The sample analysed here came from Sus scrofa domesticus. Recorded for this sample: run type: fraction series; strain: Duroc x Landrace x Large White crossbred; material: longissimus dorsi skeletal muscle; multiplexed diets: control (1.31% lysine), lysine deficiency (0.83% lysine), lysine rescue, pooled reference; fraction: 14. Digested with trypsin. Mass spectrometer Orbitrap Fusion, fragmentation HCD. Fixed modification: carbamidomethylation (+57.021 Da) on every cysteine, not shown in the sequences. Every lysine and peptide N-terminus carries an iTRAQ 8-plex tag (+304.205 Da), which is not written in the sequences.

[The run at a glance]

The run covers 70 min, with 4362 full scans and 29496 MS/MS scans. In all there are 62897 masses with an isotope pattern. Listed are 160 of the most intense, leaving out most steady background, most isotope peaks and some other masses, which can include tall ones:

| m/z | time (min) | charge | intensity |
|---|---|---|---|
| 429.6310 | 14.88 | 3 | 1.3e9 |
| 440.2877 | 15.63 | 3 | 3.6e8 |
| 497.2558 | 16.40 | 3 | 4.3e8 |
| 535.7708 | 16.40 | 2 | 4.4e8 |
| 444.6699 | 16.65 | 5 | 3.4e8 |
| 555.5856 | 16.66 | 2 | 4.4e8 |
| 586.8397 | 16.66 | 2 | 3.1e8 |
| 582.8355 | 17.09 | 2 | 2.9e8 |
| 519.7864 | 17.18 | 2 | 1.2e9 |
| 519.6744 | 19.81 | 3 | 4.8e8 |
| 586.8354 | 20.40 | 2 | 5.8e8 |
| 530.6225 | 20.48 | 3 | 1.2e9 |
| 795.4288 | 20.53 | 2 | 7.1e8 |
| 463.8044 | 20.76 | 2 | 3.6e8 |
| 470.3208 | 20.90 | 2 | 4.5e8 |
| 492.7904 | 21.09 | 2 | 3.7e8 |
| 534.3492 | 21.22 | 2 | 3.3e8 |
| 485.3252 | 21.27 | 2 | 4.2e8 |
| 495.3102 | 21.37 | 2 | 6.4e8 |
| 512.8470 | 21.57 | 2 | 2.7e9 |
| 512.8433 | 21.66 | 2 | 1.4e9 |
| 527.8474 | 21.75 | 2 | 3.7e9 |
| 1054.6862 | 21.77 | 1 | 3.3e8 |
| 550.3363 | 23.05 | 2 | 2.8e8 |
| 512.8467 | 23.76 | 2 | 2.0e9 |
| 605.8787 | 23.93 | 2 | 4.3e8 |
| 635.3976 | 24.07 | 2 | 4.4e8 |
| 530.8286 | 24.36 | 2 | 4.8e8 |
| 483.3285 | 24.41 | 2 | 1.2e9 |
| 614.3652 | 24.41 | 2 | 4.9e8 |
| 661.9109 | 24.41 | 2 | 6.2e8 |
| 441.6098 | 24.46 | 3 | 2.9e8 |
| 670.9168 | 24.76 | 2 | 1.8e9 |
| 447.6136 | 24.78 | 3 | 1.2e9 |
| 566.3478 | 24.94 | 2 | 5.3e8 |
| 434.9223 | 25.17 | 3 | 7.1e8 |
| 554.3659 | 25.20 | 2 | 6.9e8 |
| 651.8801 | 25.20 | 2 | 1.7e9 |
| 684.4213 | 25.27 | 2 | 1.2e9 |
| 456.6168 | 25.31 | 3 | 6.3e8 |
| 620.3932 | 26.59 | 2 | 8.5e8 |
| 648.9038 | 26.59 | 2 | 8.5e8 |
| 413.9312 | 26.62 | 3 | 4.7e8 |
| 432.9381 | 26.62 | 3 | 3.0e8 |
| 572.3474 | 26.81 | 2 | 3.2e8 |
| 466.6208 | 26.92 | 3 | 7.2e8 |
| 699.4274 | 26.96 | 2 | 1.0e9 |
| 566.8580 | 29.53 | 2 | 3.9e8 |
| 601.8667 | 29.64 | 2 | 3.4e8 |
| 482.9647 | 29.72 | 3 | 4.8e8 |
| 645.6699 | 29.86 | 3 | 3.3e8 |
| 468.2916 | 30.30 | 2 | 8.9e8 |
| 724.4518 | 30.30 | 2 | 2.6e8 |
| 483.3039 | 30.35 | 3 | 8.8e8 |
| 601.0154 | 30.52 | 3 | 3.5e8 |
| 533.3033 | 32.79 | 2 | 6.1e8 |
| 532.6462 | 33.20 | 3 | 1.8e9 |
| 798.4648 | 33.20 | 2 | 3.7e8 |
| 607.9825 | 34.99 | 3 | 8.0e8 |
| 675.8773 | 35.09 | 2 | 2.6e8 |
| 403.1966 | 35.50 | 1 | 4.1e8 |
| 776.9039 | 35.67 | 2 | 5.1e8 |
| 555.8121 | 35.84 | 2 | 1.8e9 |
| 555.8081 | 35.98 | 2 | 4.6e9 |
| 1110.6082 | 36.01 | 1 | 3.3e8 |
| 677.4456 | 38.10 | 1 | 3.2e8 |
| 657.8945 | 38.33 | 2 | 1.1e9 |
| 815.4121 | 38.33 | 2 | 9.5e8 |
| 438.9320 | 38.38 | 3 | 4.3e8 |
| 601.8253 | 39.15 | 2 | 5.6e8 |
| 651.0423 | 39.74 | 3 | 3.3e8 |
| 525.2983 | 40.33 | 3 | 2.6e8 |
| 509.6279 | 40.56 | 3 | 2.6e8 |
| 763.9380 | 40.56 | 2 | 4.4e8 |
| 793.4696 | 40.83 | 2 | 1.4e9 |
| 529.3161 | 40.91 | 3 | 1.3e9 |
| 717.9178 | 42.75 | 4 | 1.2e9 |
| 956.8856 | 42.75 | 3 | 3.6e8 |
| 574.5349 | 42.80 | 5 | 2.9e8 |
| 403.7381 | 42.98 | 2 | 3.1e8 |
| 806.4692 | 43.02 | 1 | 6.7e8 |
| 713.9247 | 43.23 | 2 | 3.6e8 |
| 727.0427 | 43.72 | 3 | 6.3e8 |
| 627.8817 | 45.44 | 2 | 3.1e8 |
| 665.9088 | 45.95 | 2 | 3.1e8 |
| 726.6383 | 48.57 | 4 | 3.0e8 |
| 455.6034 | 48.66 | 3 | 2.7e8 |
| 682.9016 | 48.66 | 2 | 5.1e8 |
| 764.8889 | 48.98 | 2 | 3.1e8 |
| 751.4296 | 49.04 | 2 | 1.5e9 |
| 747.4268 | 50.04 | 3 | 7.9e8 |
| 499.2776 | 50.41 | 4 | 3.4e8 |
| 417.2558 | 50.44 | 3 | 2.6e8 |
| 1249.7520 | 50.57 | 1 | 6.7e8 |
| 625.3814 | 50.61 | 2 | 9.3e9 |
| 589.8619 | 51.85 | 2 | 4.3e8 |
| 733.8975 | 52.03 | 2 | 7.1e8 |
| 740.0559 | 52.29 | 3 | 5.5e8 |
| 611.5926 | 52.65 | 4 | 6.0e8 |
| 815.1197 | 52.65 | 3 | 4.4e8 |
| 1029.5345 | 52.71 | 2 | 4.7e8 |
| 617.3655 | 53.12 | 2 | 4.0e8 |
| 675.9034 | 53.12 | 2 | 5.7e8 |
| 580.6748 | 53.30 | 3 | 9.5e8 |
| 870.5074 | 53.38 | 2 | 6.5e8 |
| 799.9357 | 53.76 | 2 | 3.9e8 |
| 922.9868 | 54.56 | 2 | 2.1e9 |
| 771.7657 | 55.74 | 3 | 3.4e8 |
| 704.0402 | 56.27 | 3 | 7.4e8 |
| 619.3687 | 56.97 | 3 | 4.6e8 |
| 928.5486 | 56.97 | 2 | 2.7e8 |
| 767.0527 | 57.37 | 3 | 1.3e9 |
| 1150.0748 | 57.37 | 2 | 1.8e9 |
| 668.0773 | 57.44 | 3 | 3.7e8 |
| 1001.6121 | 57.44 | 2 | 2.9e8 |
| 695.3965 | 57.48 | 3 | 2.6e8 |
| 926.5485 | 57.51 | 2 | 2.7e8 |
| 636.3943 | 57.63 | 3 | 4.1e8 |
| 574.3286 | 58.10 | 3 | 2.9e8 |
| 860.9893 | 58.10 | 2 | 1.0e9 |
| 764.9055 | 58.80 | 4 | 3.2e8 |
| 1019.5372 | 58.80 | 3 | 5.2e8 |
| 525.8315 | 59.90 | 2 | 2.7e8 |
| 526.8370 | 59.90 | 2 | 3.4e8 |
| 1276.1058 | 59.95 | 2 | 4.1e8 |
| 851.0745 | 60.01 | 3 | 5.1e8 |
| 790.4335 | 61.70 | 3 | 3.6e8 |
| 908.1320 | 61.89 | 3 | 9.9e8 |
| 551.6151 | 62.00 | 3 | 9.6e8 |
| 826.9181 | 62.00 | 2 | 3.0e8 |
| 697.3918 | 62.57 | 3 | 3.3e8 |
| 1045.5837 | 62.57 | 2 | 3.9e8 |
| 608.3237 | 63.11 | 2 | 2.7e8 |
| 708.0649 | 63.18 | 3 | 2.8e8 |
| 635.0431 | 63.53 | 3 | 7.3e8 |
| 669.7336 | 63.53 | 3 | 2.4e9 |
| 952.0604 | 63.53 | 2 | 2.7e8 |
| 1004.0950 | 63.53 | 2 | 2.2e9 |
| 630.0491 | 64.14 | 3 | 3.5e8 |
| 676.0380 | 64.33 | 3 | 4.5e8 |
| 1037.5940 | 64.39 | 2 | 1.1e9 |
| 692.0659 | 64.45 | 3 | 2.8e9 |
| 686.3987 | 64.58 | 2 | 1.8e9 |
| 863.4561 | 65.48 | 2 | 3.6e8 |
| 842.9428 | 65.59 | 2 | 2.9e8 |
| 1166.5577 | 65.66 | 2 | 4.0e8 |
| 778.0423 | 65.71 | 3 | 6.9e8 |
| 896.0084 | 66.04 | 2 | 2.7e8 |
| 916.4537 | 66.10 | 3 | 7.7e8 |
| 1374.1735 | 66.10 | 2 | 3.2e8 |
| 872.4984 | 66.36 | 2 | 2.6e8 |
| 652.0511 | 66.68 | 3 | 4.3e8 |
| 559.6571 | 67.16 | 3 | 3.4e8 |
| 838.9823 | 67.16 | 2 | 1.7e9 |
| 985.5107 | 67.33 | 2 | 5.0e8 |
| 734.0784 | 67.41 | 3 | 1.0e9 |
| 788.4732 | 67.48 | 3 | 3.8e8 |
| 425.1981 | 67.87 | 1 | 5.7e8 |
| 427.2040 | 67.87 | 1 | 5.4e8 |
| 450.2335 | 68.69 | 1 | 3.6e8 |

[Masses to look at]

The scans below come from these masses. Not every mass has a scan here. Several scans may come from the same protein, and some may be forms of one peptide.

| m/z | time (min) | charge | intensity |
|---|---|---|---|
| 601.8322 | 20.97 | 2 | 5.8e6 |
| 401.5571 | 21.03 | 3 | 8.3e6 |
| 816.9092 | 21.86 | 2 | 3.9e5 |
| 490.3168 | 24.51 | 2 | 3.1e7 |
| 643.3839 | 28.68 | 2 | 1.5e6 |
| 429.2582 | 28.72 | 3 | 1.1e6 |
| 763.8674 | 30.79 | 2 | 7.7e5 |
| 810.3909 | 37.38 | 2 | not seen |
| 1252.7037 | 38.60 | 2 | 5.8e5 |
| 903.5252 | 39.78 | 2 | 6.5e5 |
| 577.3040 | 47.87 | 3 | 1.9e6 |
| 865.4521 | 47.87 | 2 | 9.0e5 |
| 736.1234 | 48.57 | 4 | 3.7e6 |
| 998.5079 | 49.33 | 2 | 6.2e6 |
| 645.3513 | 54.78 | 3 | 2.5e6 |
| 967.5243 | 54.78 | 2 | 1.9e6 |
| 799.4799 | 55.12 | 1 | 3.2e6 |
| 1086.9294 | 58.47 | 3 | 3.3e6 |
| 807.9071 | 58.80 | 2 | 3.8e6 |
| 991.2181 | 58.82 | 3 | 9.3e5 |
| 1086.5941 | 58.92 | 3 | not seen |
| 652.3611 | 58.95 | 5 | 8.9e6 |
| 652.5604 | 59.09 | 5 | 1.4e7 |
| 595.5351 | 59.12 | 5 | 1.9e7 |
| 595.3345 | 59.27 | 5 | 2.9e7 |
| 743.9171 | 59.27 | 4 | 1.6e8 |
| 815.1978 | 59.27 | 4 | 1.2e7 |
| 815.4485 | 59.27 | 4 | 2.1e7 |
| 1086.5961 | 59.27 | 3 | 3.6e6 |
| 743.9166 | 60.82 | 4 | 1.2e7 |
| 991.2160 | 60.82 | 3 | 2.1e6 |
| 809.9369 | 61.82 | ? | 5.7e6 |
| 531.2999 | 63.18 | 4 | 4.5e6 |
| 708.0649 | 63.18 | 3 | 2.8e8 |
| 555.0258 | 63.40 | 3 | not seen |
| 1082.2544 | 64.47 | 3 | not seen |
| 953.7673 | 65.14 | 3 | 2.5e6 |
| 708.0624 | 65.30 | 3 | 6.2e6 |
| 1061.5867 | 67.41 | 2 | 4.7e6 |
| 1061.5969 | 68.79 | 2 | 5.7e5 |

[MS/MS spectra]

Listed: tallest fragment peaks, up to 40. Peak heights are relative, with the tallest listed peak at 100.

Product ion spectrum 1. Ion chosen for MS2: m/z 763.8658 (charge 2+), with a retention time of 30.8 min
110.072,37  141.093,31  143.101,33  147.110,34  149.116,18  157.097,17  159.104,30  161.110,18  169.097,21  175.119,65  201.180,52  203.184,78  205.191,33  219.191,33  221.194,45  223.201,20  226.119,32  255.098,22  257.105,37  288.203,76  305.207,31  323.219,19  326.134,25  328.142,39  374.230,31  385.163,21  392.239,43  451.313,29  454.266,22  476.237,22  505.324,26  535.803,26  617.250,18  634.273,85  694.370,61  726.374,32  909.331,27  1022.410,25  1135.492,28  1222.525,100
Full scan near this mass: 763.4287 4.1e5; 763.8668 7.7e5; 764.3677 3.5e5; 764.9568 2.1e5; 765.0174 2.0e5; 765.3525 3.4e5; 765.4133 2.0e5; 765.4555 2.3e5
Putative IDs:
- SLLCDNGQCR (confident)
Fragment annotation: y1 = 175.119 | b1 = 392.239 | b2 = 505.324 | y5-NH3 = 617.250 | y5 = 634.273 | y7 = 909.331 | y8 = 1022.410 | y9 = 1135.492

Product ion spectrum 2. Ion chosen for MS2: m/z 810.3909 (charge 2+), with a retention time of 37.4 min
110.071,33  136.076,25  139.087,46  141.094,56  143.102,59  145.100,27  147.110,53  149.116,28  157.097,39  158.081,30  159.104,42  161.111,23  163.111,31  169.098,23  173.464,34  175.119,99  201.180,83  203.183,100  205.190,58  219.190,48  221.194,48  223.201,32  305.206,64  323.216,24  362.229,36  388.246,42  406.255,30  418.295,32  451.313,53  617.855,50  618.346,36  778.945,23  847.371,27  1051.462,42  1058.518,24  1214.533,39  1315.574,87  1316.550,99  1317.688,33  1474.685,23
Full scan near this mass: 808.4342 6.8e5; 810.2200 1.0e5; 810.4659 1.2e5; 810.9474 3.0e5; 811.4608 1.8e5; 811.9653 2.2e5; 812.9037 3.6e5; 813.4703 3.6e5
Putative IDs:
- TYGFTGPQCER (leaning)
Fragment annotation: imm(Y) = 136.076 | y1 = 175.119 | b1 = 406.255 | y7 = 847.371 | y9 = 1051.462 | y10 = 1214.533

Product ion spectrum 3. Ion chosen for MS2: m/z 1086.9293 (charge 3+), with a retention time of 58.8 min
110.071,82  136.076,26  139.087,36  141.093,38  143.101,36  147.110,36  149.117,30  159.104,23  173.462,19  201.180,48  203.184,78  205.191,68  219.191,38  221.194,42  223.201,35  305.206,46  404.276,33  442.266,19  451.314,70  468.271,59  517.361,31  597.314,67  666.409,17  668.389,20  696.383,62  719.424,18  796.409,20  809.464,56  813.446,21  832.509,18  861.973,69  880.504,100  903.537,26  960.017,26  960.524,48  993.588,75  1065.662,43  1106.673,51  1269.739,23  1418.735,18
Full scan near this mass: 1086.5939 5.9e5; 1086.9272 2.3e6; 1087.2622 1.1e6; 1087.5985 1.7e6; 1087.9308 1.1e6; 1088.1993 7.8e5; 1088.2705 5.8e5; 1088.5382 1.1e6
Putative IDs:
- YEVLALLYHEPPEDDKASQK with an M+1 precursor (confident)
Fragment annotation: imm(H) = 110.071 | imm(Y) = 136.076 | y1 = 451.314 | b1 = 468.271 | b2 = 597.314 | y3 = 666.409 | a3 = 668.389 | b3 = 696.383 | y4-H2O = 719.424 | b4 = 809.464 | y9++ = 813.446 | y10++ = 861.973 | b5 = 880.504 | b6 = 993.588 | b7 = 1106.673 | b8 = 1269.739

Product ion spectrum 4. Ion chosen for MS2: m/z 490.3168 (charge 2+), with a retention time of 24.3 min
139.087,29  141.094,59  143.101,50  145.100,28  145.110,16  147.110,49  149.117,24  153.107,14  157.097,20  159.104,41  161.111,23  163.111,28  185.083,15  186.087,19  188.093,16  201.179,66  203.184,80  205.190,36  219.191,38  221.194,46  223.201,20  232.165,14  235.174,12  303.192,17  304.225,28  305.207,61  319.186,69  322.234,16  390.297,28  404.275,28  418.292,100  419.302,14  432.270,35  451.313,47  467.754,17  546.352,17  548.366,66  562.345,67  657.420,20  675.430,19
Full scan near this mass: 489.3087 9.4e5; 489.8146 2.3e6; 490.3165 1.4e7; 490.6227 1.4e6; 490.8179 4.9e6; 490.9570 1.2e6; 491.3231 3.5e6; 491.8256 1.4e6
Putative IDs: no reliable match

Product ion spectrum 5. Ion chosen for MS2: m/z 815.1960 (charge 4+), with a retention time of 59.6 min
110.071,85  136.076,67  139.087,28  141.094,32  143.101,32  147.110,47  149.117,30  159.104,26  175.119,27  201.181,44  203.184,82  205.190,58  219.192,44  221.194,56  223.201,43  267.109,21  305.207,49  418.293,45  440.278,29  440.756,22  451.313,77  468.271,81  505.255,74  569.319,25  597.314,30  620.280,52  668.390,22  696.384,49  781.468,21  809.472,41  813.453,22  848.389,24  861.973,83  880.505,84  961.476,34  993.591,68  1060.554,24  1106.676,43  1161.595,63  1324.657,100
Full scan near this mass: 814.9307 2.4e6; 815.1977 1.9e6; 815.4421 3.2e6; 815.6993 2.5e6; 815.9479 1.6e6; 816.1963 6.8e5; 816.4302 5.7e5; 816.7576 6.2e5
Putative IDs:
- YEVLALLYHEPPEDDKASQK (confident)
Fragment annotation: imm(H) = 110.071 | imm(Y) = 136.076 | HE internal = 267.109 | a1 = 440.278 | y1 = 451.313 | b1 = 468.271 | a2 = 569.319 | b2 = 597.314 | a3 = 668.390 | b3 = 696.384 | a4 = 781.468 | b4 = 809.472 | y9++ = 813.453 | y10++ = 861.973 | b5 = 880.505 | b6 = 993.591 | b7 = 1106.676

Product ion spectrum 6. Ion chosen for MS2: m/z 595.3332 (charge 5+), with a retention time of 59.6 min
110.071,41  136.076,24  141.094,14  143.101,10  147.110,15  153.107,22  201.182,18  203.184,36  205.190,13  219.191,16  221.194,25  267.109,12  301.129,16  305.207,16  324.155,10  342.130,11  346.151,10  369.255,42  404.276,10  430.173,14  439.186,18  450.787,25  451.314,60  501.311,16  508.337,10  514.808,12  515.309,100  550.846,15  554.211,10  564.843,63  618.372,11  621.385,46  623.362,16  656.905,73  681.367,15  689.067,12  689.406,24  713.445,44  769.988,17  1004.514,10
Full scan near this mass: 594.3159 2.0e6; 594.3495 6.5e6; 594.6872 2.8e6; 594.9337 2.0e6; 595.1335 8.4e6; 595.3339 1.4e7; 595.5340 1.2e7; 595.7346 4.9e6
Putative IDs:
- KYEVLALLYHEPPEDDK with an M+1 precursor (confident)
Fragment annotation: imm(H) = 110.071 | imm(Y) = 136.076 | HE internal = 267.109 | YH internal = 301.129 | EPP internal = 324.155 | PED internal = 342.130 | b1++ = 369.255 | b2++ = 450.787 | y1 = 451.314 | b3++ = 515.309 | b4++ = 564.843 | b5++ = 621.385 | b6++ = 656.905 | y3 = 681.367 | b12+++ = 689.067 | b12+++ 13C = 689.406 | b7++ = 713.445 | b8++ = 769.988 | y6 = 1004.514

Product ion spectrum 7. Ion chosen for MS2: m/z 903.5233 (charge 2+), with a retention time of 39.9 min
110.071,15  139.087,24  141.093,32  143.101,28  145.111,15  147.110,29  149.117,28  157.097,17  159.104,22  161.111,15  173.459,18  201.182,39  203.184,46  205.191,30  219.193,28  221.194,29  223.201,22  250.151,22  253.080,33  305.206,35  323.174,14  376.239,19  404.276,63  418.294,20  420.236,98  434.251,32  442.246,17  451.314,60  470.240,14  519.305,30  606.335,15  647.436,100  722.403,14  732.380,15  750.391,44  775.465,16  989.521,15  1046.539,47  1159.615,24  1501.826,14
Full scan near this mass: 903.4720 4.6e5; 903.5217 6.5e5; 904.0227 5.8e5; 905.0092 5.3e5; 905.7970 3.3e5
Putative IDs:
- DVSGSPAAGIPVK (confident)
Fragment annotation: b1 = 420.236 | y1 = 451.314 | b2 = 519.305 | b3 = 606.335 | y3 = 647.436 | b5-H2O = 732.380 | b5 = 750.391 | b8 = 989.521 | b9 = 1046.539 | b10 = 1159.615

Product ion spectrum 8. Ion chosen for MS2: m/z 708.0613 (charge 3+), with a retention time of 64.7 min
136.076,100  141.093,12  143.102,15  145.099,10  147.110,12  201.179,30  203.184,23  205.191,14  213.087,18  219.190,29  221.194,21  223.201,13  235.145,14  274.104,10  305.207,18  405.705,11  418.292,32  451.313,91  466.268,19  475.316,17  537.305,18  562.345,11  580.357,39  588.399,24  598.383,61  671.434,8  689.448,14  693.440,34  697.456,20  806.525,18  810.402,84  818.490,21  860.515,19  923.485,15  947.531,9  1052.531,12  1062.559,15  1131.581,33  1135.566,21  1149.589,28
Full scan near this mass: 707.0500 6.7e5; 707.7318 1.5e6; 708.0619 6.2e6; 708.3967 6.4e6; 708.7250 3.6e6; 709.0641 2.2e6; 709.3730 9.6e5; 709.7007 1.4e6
Putative IDs:
- LGLTEEDSIYVFK (confident)
Fragment annotation: imm(Y) = 136.076 | b1 = 418.292 | y1 = 451.313 | b2 = 475.316 | b3 = 588.399 | y2 = 598.383 | b4-H2O = 671.434 | b4 = 689.448 | y3 = 697.456 | b5 = 818.490 | y4 = 860.515 | b6 = 947.531 | b7 = 1062.559 | b8-H2O = 1131.581 | b8 = 1149.589

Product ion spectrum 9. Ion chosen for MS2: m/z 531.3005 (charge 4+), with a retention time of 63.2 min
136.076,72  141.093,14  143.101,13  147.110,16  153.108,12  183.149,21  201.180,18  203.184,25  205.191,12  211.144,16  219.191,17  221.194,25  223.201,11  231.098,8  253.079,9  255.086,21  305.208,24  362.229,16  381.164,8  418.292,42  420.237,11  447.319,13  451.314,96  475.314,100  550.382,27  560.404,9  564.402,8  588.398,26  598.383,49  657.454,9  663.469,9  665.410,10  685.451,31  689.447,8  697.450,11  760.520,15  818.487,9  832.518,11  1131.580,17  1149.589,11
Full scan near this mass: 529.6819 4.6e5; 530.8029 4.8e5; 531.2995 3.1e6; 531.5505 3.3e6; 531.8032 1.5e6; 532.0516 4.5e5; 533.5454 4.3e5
The same neutral mass as scan 8, at another charge, but 2 min earlier. Recurring here: that scan's b2, b3, b4, b5, b8, y1, y2 and y3.
Putative IDs:
- LGLTEEDSIYVFK (confident)
Fragment annotation: imm(Y) = 136.076 | TE internal = 231.098 | b1 = 418.292 | a2 = 447.319 | y1 = 451.314 | b2 = 475.314 | a3 = 560.404 | b3 = 588.398 | y2 = 598.383 | b4 = 689.447 | y3 = 697.450 | b5 = 818.487 | b8-H2O = 1131.580 | b8 = 1149.589

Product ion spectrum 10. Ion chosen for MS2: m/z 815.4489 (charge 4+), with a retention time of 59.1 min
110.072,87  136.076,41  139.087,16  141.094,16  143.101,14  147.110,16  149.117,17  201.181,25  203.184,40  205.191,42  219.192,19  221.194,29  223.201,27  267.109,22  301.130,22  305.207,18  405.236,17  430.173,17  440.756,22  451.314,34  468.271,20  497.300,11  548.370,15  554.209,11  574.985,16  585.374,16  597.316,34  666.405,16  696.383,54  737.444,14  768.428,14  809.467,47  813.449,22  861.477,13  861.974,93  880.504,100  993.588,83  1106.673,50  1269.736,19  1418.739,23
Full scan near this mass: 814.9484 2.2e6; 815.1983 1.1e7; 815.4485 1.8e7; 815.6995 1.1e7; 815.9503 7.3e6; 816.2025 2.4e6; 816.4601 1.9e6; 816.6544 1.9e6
Putative IDs:
- YEVLALLYHEPPEDDKASQK with an M+1 precursor (confident)
Fragment annotation: imm(H) = 110.072 | imm(Y) = 136.076 | HE internal = 267.109 | YH internal = 301.130 | YHE internal = 430.173 | y1 = 451.314 | b1 = 468.271 | PPEDD internal = 554.209 | y10+++ = 574.985 | y5++ = 585.374 | b2 = 597.316 | y3 = 666.405 | b3 = 696.383 | y4 = 737.444 | b10++ = 768.428 | b4 = 809.467 | y9++ = 813.449 | y10++ = 861.974 | b5 = 880.504 | b6 = 993.588 | b7 = 1106.673 | b8 = 1269.736

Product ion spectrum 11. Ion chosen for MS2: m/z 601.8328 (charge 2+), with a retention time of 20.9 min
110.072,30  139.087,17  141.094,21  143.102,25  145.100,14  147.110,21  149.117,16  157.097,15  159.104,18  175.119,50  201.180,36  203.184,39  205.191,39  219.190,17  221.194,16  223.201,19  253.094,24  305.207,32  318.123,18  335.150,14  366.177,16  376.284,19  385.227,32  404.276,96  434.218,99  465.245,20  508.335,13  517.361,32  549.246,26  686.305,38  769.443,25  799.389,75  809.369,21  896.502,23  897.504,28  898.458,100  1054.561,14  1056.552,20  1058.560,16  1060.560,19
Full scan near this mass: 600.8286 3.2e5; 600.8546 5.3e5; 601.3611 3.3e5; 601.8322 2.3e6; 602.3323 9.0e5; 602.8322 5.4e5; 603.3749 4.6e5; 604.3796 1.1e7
Putative IDs:
- VIHDVCR (confident)
Fragment annotation: imm(H) = 110.072 | y1 = 175.119 | HD internal = 253.094 | y2-NH3 = 318.123 | y2 = 335.150 | IHD internal = 366.177 | a1 = 376.284 | b4++ = 385.227 | b1 = 404.276 | y3 = 434.218 | IHDV internal = 465.245 | b2 = 517.361 | y4 = 549.246 | y5 = 686.305 | y6 = 799.389

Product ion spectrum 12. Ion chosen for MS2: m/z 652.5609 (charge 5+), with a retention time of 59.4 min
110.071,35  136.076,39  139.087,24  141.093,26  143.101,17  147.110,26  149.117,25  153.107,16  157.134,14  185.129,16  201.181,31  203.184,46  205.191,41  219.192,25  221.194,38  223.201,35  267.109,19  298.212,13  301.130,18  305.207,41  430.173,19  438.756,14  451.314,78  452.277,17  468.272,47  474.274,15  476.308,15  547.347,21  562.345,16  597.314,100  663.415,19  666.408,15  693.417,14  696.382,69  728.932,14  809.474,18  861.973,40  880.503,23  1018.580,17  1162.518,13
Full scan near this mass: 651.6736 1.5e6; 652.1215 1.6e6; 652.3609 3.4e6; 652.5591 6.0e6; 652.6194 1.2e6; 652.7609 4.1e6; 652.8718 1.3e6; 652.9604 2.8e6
Putative IDs:
- YEVLALLYHEPPEDDKASQK with an M+1 precursor (fairly confident)
Fragment annotation: imm(H) = 110.071 | imm(Y) = 136.076 | LA-CO internal = 157.134 | LA internal = 185.129 | HE internal = 267.109 | LAL internal = 298.212 | YH internal = 301.130 | y1 = 451.314 | b1 = 468.272 | y2-NH3 = 562.345 | b2 = 597.314 | y3 = 666.408 | b3 = 696.382 | b4 = 809.474 | y10++ = 861.973 | b5 = 880.503

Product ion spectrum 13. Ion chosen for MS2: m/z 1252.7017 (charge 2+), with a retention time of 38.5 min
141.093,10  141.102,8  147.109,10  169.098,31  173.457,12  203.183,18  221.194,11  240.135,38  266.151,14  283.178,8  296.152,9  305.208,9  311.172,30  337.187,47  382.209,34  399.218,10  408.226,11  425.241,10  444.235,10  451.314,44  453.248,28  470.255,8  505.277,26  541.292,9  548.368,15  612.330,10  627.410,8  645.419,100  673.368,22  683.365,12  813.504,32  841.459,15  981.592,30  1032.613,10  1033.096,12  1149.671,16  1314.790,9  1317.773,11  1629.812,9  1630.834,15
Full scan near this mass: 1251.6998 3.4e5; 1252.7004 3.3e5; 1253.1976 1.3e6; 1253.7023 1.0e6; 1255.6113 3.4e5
Putative IDs: unknown

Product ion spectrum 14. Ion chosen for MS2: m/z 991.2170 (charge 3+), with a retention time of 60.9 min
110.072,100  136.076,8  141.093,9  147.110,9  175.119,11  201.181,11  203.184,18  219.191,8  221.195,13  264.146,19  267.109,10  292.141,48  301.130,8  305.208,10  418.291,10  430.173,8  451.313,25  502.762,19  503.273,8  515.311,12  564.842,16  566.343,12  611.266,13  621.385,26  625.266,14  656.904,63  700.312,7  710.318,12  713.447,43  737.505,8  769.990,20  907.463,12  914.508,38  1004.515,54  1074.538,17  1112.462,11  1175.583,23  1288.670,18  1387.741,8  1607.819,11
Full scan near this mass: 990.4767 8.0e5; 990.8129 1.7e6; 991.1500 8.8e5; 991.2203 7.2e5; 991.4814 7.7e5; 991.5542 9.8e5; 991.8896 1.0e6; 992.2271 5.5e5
Putative IDs:
- KYEVLALLYHEPPEDDK (confident)
Fragment annotation: imm(H) = 110.072 | imm(Y) = 136.076 | HE internal = 267.109 | YH internal = 301.130 | YHE internal = 430.173 | y1 = 451.313 | y6++ = 502.762 | b3++ = 515.311 | b4++ = 564.842 | y2 = 566.343 | b5++ = 621.385 | b6++ = 656.904 | b7++ = 713.447 | b1 = 737.505 | b8++ = 769.990 | y5 = 907.463 | y6 = 1004.515

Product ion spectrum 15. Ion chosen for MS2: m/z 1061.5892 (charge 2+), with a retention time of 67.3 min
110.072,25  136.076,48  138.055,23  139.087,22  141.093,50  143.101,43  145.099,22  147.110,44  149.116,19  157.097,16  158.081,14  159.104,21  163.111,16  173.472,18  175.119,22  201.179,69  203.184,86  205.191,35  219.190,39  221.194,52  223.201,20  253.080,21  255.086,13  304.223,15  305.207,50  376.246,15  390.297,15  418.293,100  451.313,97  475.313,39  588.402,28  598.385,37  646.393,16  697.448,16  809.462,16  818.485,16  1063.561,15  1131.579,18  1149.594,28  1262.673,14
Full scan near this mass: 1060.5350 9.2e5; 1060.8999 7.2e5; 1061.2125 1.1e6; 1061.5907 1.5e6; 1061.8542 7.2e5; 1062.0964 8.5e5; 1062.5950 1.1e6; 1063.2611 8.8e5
The same neutral mass as scan 8, at another charge, but 3 min later. Shared peaks include that scan's b1, b2, b3, b5, b8, y1, y2 and y3.
Putative IDs:
- LGLTEEDSIYVFK (confident)
Fragment annotation: imm(Y) = 136.076 | a1 = 390.297 | b1 = 418.293 | y1 = 451.313 | b2 = 475.313 | b3 = 588.402 | y2 = 598.385 | y3 = 697.448 | b5 = 818.485 | b8-H2O = 1131.579 | b8 = 1149.594 | b9 = 1262.673

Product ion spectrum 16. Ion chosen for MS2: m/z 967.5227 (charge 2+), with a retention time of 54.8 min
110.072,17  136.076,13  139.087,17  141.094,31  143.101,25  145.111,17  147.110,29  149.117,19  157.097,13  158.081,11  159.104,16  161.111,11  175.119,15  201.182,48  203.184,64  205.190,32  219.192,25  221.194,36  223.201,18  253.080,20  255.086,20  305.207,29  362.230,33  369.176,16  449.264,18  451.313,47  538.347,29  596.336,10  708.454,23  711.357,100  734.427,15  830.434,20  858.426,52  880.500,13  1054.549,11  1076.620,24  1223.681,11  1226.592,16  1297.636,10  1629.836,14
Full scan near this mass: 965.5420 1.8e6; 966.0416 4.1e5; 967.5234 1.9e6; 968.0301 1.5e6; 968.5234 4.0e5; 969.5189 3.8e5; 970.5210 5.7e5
Putative IDs:
- GSFDFPVGDAVSK (confident)
Fragment annotation: VG internal = 157.097 | b1 = 362.230 | PVGD internal = 369.176 | b2 = 449.264 | y1 = 451.313 | y2 = 538.347 | b3 = 596.336 | y4 = 708.454 | b4 = 711.357 | a5 = 830.434 | b5 = 858.426 | y6 = 880.500 | b7 = 1054.549 | y8 = 1076.620 | y9 = 1223.681 | b9 = 1226.592 | b10 = 1297.636

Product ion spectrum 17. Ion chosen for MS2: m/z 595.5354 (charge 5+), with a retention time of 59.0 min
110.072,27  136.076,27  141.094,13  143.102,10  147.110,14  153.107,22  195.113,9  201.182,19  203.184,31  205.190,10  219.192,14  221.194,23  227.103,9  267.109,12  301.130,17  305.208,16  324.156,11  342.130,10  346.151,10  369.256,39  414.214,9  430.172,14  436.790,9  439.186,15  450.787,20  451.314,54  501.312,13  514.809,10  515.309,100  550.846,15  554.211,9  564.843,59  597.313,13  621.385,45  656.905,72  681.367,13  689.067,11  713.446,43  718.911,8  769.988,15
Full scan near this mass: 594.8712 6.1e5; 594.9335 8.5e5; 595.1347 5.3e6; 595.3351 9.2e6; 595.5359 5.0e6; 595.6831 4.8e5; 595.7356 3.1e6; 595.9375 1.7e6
Putative IDs:
- KYEVLALLYHEPPEDDK with an M+2 precursor (confident)
Fragment annotation: imm(H) = 110.072 | imm(Y) = 136.076 | PP internal = 195.113 | EP internal = 227.103 | HE internal = 267.109 | YH internal = 301.130 | whole tag = 305.208 | EPP internal = 324.156 | PED internal = 342.130 | b1++ = 369.256 | YHE internal = 430.172 | b2++ = 450.787 | y1 = 451.314 | b3++ = 515.309 | b4++ = 564.843 | b5++ = 621.385 | b6++ = 656.905 | y3 = 681.367 | b12+++ = 689.067 | b7++ = 713.446 | b8++ = 769.988

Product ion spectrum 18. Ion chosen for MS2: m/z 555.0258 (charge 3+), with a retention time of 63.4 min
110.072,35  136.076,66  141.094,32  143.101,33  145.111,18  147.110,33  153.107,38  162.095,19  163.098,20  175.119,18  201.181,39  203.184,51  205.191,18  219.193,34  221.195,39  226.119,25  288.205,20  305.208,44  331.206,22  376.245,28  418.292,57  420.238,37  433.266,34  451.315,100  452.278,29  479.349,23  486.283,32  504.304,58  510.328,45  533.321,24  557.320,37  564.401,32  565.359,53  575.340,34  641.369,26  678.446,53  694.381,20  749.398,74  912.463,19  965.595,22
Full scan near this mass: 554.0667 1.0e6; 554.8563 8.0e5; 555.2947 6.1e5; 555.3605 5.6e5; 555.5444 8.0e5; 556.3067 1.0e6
Putative IDs:
- FLLPVPQLK (tentative)
Fragment annotation: y1 = 451.315 | b1 = 452.278 | y2 = 564.401 | b2 = 565.359 | b3 = 678.446

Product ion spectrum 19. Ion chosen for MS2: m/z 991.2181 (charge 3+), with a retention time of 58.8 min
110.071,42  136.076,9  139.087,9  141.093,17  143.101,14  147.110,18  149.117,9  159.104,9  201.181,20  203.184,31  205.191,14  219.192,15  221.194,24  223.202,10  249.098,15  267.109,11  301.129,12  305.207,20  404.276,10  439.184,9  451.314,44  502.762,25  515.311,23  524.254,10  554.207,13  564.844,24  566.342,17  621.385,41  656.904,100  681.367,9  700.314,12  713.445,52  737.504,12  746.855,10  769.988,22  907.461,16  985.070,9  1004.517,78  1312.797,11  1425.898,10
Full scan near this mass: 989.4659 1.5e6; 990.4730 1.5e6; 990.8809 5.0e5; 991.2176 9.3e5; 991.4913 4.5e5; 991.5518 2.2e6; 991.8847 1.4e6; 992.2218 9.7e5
The same precursor as scan 14, but 2 min earlier. Shared peaks include that scan's b6++, b7++, b8++, y1, y2, y5, y6 and y6++.
Putative IDs:
- KYEVLALLYHEPPEDDK (confident)
Fragment annotation: imm(H) = 110.071 | imm(Y) = 136.076 | HE-H2O internal = 249.098 | HE internal = 267.109 | YH internal = 301.129 | y1 = 451.314 | y6++ = 502.762 | b3++ = 515.311 | PPEDD internal = 554.207 | b4++ = 564.844 | y2 = 566.342 | b5++ = 621.385 | b6++ = 656.904 | y3 = 681.367 | b7++ = 713.445 | b1 = 737.504 | b8++ = 769.988 | y5 = 907.461 | y6 = 1004.517 | b6 = 1312.797

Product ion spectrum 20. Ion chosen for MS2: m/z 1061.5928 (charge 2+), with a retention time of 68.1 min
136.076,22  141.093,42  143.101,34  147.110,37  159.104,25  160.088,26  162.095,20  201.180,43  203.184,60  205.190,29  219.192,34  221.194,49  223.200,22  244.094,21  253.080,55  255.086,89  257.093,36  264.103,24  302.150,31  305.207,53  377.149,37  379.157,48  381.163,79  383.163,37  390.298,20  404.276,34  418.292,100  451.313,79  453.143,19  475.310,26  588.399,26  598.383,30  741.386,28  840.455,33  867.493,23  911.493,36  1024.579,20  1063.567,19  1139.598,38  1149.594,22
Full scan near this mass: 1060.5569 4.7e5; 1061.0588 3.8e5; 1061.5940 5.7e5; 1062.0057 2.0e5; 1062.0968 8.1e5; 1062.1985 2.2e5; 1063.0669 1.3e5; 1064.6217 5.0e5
The same neutral mass as scan 9, at another charge, but 5 min later. Recurring here: scan 9's b1, b2, b3, b8, y1 and y2.
Putative IDs:
- LGLTEEDSIYVFK (confident)
Fragment annotation: imm(Y) = 136.076 | a1 = 390.298 | b1 = 418.292 | y1 = 451.313 | b2 = 475.310 | b3 = 588.399 | y2 = 598.383 | b8 = 1149.594

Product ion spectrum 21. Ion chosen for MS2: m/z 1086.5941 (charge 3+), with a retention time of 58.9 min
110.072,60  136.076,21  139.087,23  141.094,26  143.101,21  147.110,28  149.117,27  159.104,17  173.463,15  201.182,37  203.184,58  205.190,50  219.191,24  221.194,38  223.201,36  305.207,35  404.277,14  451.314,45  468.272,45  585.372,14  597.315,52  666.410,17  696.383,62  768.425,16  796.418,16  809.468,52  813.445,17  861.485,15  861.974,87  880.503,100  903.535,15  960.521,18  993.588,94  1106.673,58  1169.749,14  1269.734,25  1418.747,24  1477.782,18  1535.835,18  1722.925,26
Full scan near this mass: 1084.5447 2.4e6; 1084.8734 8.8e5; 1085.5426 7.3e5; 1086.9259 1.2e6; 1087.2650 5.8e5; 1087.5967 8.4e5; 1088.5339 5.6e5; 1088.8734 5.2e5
Same neutral mass as scan 5, at another charge. Recurring here: scan 5's b3, b4, b5, b6, b7, y1, y9++ and y10++.
Putative IDs:
- YEVLALLYHEPPEDDKASQK (confident)
Fragment annotation: imm(H) = 110.072 | imm(Y) = 136.076 | y1 = 451.314 | b1 = 468.272 | y5++ = 585.372 | b2 = 597.315 | y3 = 666.410 | b3 = 696.383 | b10++ = 768.425 | b4 = 809.468 | y9++ = 813.445 | y10++ = 861.974 | b5 = 880.503 | b6 = 993.588 | b7 = 1106.673 | y5 = 1169.749 | b8 = 1269.734 | b10 = 1535.835 | y10 = 1722.925

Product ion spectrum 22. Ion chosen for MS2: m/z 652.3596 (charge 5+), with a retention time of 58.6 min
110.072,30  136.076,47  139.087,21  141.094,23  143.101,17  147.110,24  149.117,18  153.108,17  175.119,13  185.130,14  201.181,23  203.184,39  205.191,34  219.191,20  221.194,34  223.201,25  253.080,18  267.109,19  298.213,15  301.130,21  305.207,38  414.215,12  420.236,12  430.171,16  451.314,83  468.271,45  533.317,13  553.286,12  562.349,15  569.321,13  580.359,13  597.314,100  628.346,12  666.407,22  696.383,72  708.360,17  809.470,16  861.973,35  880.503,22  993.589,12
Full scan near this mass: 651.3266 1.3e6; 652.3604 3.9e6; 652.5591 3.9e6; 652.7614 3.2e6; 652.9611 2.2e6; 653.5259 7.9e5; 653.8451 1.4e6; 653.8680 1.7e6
The same neutral mass as scan 21, at another charge and at about the same time. Recurring here: scan 21's b2, b3, b4, b5, b6, y1, y3 and y10++.
Putative IDs:
- YEVLALLYHEPPEDDKASQK (fairly confident)
Fragment annotation: imm(H) = 110.072 | imm(Y) = 136.076 | HE internal = 267.109 | LAL internal = 298.213 | YH internal = 301.130 | YHE internal = 430.171 | y1 = 451.314 | b1 = 468.271 | y2-NH3 = 562.349 | a2 = 569.321 | b2 = 597.314 | y3 = 666.407 | b3 = 696.383 | b4 = 809.470 | y10++ = 861.973 | b5 = 880.503 | b6 = 993.589

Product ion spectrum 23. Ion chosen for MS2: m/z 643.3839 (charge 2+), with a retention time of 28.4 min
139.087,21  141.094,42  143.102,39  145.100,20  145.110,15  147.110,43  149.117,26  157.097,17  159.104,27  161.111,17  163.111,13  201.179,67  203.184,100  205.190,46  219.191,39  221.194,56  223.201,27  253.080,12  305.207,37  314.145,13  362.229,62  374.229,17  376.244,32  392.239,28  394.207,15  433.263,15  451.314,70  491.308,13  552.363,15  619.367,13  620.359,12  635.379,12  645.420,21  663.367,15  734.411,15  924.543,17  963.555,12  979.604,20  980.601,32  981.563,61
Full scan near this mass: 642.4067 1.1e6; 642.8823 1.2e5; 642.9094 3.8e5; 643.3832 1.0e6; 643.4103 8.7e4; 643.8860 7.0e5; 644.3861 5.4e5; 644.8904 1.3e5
Putative IDs:
- GPGFATK (confident)
Fragment annotation: b1 = 362.229 | y1 = 451.314 | y2 = 552.363 | a4 = 635.379 | b4 = 663.367 | b5 = 734.411 | y6 = 924.543

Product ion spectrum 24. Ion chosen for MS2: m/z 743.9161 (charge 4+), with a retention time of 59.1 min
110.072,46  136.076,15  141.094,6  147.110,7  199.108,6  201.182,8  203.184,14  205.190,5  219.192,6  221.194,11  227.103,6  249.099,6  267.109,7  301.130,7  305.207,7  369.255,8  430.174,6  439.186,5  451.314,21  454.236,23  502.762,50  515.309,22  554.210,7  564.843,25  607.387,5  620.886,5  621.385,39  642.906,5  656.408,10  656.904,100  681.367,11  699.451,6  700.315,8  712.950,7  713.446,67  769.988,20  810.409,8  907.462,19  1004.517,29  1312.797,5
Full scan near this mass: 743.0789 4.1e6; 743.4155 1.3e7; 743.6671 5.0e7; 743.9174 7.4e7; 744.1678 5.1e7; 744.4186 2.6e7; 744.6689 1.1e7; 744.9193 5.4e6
Putative IDs:
- KYEVLALLYHEPPEDDK with an M+1 precursor (confident)
Fragment annotation: imm(H) = 110.072 | imm(Y) = 136.076 | EP-CO internal = 199.108 | EP internal = 227.103 | HE-H2O internal = 249.099 | HE internal = 267.109 | YH internal = 301.130 | b1++ = 369.255 | y1 = 451.314 | y5++ = 454.236 | y6++ = 502.762 | b3++ = 515.309 | b4++ = 564.843 | b5++ = 621.385 | b6++ = 656.904 | y3 = 681.367 | b7++ = 713.446 | b8++ = 769.988 | y4 = 810.409 | y5 = 907.462 | y6 = 1004.517 | b6 = 1312.797

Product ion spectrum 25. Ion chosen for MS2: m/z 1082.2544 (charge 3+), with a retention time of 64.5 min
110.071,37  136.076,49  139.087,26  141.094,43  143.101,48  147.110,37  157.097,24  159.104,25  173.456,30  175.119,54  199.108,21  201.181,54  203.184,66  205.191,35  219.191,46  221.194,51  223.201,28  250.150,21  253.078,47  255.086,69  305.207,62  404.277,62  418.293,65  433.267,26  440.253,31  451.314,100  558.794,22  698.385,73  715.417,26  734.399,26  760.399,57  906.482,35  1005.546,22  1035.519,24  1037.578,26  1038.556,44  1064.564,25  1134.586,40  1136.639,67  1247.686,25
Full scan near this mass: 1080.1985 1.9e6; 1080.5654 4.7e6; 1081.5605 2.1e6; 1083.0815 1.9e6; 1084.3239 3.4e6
Putative IDs:
- VQETGDTVISNAYVDLVPTSDTLAK (fairly confident)
Fragment annotation: imm(Y) = 136.076 | b1 = 404.277 | y1 = 451.314 | b7 = 1035.519 | b8 = 1134.586 | y8 = 1136.639

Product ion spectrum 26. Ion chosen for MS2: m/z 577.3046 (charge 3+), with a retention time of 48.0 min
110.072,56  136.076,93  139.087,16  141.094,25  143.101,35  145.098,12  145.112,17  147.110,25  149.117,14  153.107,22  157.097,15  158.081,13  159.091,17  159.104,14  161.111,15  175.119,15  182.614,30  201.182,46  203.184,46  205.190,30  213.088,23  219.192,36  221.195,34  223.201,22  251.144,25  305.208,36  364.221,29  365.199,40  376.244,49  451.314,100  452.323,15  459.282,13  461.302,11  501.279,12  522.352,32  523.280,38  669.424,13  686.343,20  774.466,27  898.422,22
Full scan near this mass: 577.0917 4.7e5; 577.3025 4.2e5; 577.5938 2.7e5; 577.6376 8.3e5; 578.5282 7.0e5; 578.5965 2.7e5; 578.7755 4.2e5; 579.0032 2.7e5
Putative IDs:
- AM(ox)YPDYFAK (confident)
Fragment annotation: imm(Y) = 136.076 | whole tag = 305.208 | b1 = 376.244 | y1 = 451.314 | b2-CH4SO = 459.282 | y2 = 522.352 | b2 = 523.280 | y3 = 669.424 | b3 = 686.343 | b5 = 898.422

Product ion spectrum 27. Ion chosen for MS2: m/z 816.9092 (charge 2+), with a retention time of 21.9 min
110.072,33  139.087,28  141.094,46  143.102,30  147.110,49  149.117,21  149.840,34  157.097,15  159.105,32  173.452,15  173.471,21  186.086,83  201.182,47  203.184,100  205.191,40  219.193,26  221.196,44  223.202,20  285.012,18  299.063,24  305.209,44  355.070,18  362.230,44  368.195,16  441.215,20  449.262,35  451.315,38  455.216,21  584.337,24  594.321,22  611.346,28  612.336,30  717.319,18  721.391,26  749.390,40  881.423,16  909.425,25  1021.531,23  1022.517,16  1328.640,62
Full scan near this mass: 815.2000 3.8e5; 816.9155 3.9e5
Putative IDs:
- GSYHCICK (fairly confident)
Fragment annotation: imm(H) = 110.072 | b1 = 362.230 | b2 = 449.262 | y1 = 451.315 | b5++ = 455.216 | a3 = 584.337 | b3-H2O = 594.321 | y2 = 611.346 | b3 = 612.336 | b4 = 749.390 | a5 = 881.423 | b5 = 909.425 | y5 = 1021.531 | b6 = 1022.517

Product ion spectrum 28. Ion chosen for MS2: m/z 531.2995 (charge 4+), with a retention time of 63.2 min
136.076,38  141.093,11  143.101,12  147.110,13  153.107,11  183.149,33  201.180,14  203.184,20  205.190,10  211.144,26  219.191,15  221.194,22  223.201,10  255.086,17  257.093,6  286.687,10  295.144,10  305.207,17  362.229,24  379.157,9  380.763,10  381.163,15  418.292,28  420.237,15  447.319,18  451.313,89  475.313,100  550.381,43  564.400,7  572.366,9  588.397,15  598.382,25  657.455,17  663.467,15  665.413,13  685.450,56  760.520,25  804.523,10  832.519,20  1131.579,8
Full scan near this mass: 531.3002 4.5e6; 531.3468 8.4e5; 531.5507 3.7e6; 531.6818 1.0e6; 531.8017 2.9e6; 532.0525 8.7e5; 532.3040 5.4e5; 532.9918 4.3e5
The same neutral mass as scan 20, in a different charge state, but 5 min earlier. The peaks in common include that scan's b1, b2, b3, y1 and y2.
Putative IDs:
- LGLTEEDSIYVFK (fairly confident)
Fragment annotation: imm(Y) = 136.076 | whole tag = 305.207 | b1 = 418.292 | a2 = 447.319 | y1 = 451.313 | b2 = 475.313 | b3 = 588.397 | y2 = 598.382 | b8-H2O = 1131.579

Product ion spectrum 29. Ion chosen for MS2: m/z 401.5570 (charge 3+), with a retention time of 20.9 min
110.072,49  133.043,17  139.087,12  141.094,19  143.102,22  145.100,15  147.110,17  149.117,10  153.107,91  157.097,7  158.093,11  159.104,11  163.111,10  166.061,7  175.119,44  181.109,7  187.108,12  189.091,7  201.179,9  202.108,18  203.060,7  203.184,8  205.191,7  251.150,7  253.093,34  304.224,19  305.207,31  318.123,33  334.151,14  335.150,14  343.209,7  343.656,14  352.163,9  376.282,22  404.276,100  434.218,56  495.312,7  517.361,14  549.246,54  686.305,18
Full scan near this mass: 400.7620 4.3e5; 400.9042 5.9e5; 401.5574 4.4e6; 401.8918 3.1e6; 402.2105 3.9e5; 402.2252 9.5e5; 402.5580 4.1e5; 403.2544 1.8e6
The same neutral mass as scan 11, in a different charge state and at about the same time. Shared peaks include scan 11's b2, y1, y2, y3, y4 and y5.
Putative IDs:
- VIHDVCR (confident)
Fragment annotation: imm(H) = 110.072 | imm(C(cam)) = 133.043 | y1-NH3 = 158.093 | y1 = 175.119 | IH internal = 251.150 | HD internal = 253.093 | y2-NH3 = 318.123 | y2 = 335.150 | y5++ = 343.656 | HDV internal = 352.163 | a1 = 376.282 | y3 = 434.218 | b2 = 517.361 | y4 = 549.246 | y5 = 686.305

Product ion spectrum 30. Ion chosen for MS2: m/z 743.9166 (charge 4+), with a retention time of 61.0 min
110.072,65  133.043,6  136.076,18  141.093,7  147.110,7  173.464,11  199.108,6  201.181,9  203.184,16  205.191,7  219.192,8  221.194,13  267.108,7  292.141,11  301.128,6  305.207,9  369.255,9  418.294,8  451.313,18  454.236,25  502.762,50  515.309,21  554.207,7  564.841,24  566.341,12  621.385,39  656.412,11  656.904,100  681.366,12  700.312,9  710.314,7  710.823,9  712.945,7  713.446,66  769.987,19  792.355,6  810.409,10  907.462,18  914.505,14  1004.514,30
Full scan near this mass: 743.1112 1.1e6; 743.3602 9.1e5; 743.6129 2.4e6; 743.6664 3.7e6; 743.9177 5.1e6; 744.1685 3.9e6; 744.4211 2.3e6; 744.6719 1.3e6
Putative IDs:
- KYEVLALLYHEPPEDDK with an M+1 precursor (confident)
Fragment annotation: imm(H) = 110.072 | imm(Y) = 136.076 | HE internal = 267.108 | YH internal = 301.128 | b1++ = 369.255 | y1 = 451.313 | y5++ = 454.236 | y6++ = 502.762 | b3++ = 515.309 | PPEDD internal = 554.207 | b4++ = 564.841 | y2 = 566.341 | b5++ = 621.385 | b6++ = 656.904 | y3 = 681.366 | b7++ = 713.446 | b8++ = 769.987 | y4 = 810.409 | y5 = 907.462 | y6 = 1004.514

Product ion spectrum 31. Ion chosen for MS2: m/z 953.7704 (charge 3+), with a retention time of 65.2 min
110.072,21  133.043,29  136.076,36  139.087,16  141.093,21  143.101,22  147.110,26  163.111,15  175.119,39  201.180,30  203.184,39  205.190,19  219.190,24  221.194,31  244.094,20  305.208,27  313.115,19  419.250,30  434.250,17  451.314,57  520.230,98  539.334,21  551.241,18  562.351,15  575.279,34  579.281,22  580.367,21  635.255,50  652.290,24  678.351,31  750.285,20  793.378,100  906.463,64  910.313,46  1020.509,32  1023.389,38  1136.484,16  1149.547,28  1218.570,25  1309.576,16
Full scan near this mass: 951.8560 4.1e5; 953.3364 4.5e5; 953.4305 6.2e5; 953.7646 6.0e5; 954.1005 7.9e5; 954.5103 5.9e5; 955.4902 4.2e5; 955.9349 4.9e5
Putative IDs:
- NCVDINECVLNSLLCDN(deam)GQCR with an M+1 precursor (fairly confident)
Fragment annotation: imm(C(cam)) = 133.043 | y1 = 175.119 | NE internal = 244.094 | b1 = 419.250 | y4 = 520.230 | b2 = 579.281 | y5 = 635.255 | b3 = 678.351 | y6 = 750.285 | b4 = 793.378 | b5 = 906.463 | y7 = 910.313 | b6 = 1020.509 | y8 = 1023.389 | y9 = 1136.484 | b7 = 1149.547 | b8 = 1309.576

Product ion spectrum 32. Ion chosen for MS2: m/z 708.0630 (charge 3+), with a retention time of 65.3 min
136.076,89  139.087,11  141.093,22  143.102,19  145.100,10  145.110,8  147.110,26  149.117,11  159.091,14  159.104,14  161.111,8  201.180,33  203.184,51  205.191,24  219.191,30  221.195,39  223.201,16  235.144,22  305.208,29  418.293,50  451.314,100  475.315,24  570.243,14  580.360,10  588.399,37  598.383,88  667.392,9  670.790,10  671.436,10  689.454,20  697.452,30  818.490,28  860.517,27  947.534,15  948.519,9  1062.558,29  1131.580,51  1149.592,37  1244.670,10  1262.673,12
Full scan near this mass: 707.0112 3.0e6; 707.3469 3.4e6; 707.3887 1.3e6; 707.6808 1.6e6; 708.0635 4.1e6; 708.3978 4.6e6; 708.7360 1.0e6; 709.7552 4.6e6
The same neutral mass as scan 28, at another charge, but 2 min later. Recurring here: that scan's b1, b2, b3, y1 and y2.
Putative IDs:
- LGLTEEDSIYVFK (confident)
Fragment annotation: imm(Y) = 136.076 | b1 = 418.293 | y1 = 451.314 | b2 = 475.315 | b3 = 588.399 | y2 = 598.383 | b4-H2O = 671.436 | b4 = 689.454 | y3 = 697.452 | b5 = 818.490 | y4 = 860.517 | b6 = 947.534 | b7 = 1062.558 | b8-H2O = 1131.580 | b8 = 1149.592 | b9-H2O = 1244.670 | b9 = 1262.673

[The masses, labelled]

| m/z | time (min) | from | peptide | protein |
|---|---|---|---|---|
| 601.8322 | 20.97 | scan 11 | VIHDVCR | FBN1 |
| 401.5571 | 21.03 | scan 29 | VIHDVCR | FBN1 |
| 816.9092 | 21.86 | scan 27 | GSYHCICK | FBN1 |
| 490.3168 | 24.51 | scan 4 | no label | - |
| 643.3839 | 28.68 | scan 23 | GPGFATK | FBN1 |
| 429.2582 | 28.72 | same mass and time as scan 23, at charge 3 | GPGFATK | FBN1 |
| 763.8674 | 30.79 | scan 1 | SLLCDNGQCR | FBN1 |
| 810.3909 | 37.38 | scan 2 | TYGFTGPQCER (uncertain) | FBN1, if the peptide is right |
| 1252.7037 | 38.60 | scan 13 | no label | - |
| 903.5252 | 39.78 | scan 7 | DVSGSPAAGIPVK | C4a anaphylatoxin (A0A8D1JAI8) |
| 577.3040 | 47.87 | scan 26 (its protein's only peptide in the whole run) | AM(ox)YPDYFAK | NADH dehydrogenase [ubiquinone] 1 beta subcomplex subunit 9 (A0A8D1V2C8) (rests on one peptide) |
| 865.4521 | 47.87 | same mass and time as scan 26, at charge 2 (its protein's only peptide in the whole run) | AM(ox)YPDYFAK | NADH dehydrogenase [ubiquinone] 1 beta subcomplex subunit 9 (A0A8D1V2C8) (rests on one peptide) |
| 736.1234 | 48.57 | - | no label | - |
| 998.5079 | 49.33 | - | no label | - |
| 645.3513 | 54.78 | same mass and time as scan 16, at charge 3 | GSFDFPVGDAVSK | C4a anaphylatoxin (A0A8D1JAI8) |
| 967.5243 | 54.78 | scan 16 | GSFDFPVGDAVSK | C4a anaphylatoxin (A0A8D1JAI8) |
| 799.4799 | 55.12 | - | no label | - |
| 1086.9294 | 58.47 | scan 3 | YEVLALLYHEPPEDDKASQK with an M+1 precursor | CASQ1 |
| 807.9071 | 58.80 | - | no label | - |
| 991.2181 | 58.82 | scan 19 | KYEVLALLYHEPPEDDK | CASQ1 |
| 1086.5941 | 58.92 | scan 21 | YEVLALLYHEPPEDDKASQK | CASQ1 |
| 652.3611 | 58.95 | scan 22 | YEVLALLYHEPPEDDKASQK | CASQ1 |
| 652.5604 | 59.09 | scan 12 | YEVLALLYHEPPEDDKASQK with an M+1 precursor | CASQ1 |
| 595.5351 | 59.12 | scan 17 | KYEVLALLYHEPPEDDK with an M+2 precursor | CASQ1 |
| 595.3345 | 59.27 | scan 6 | KYEVLALLYHEPPEDDK with an M+1 precursor | CASQ1 |
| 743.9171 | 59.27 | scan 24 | KYEVLALLYHEPPEDDK with an M+1 precursor | CASQ1 |
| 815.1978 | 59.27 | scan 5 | YEVLALLYHEPPEDDKASQK | CASQ1 |
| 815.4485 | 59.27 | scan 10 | YEVLALLYHEPPEDDKASQK with an M+1 precursor | CASQ1 |
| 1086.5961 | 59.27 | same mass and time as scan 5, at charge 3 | YEVLALLYHEPPEDDKASQK | CASQ1 |
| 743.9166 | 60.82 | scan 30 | KYEVLALLYHEPPEDDK with an M+1 precursor | CASQ1 |
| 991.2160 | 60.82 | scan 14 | KYEVLALLYHEPPEDDK | CASQ1 |
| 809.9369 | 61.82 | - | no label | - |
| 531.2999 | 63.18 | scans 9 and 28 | LGLTEEDSIYVFK | CASQ1 |
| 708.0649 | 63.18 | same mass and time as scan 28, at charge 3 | LGLTEEDSIYVFK | CASQ1 |
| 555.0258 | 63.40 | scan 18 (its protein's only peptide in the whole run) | FLLPVPQLK (uncertain) | PLIN5, if the peptide is right (rests on one peptide) |
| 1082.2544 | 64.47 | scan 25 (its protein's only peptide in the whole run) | VQETGDTVISNAYVDLVPTSDTLAK | Peroxisomal multifunctional enzyme type 2 (A0A8D1VGU5) (rests on one peptide) |
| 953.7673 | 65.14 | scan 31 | NCVDINECVLNSLLCDN(deam)GQCR with an M+1 precursor | FBN1 |
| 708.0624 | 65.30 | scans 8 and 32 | LGLTEEDSIYVFK | CASQ1 |
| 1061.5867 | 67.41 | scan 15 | LGLTEEDSIYVFK | CASQ1 |
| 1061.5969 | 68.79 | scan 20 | LGLTEEDSIYVFK | CASQ1 |

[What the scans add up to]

- Scans 1, 11, 23, 27, 29 and 31: 5 peptides of Fibrillin-1 (FBN1, Q9TV36). These scans cover residues 762-782, 1011-1017, 2408-2414 and 2423-2430 of its 2871 residues. Scan 2 may belong here too.
- Scans 3, 5, 6, 8, 9, 10, 12, 14, 15, 17, 19, 20, 21, 22, 24, 28, 30 and 32: 3 peptides of Calsequestrin (CASQ1, A0A8D0QQ55). These scans cover residues 63-83 and 121-133 of its 463 residues.
- Scans 7 and 16: 2 peptides of C4a anaphylatoxin (A0A8D1JAI8). These scans cover residues 392-404 and 915-927 of its 1791 residues.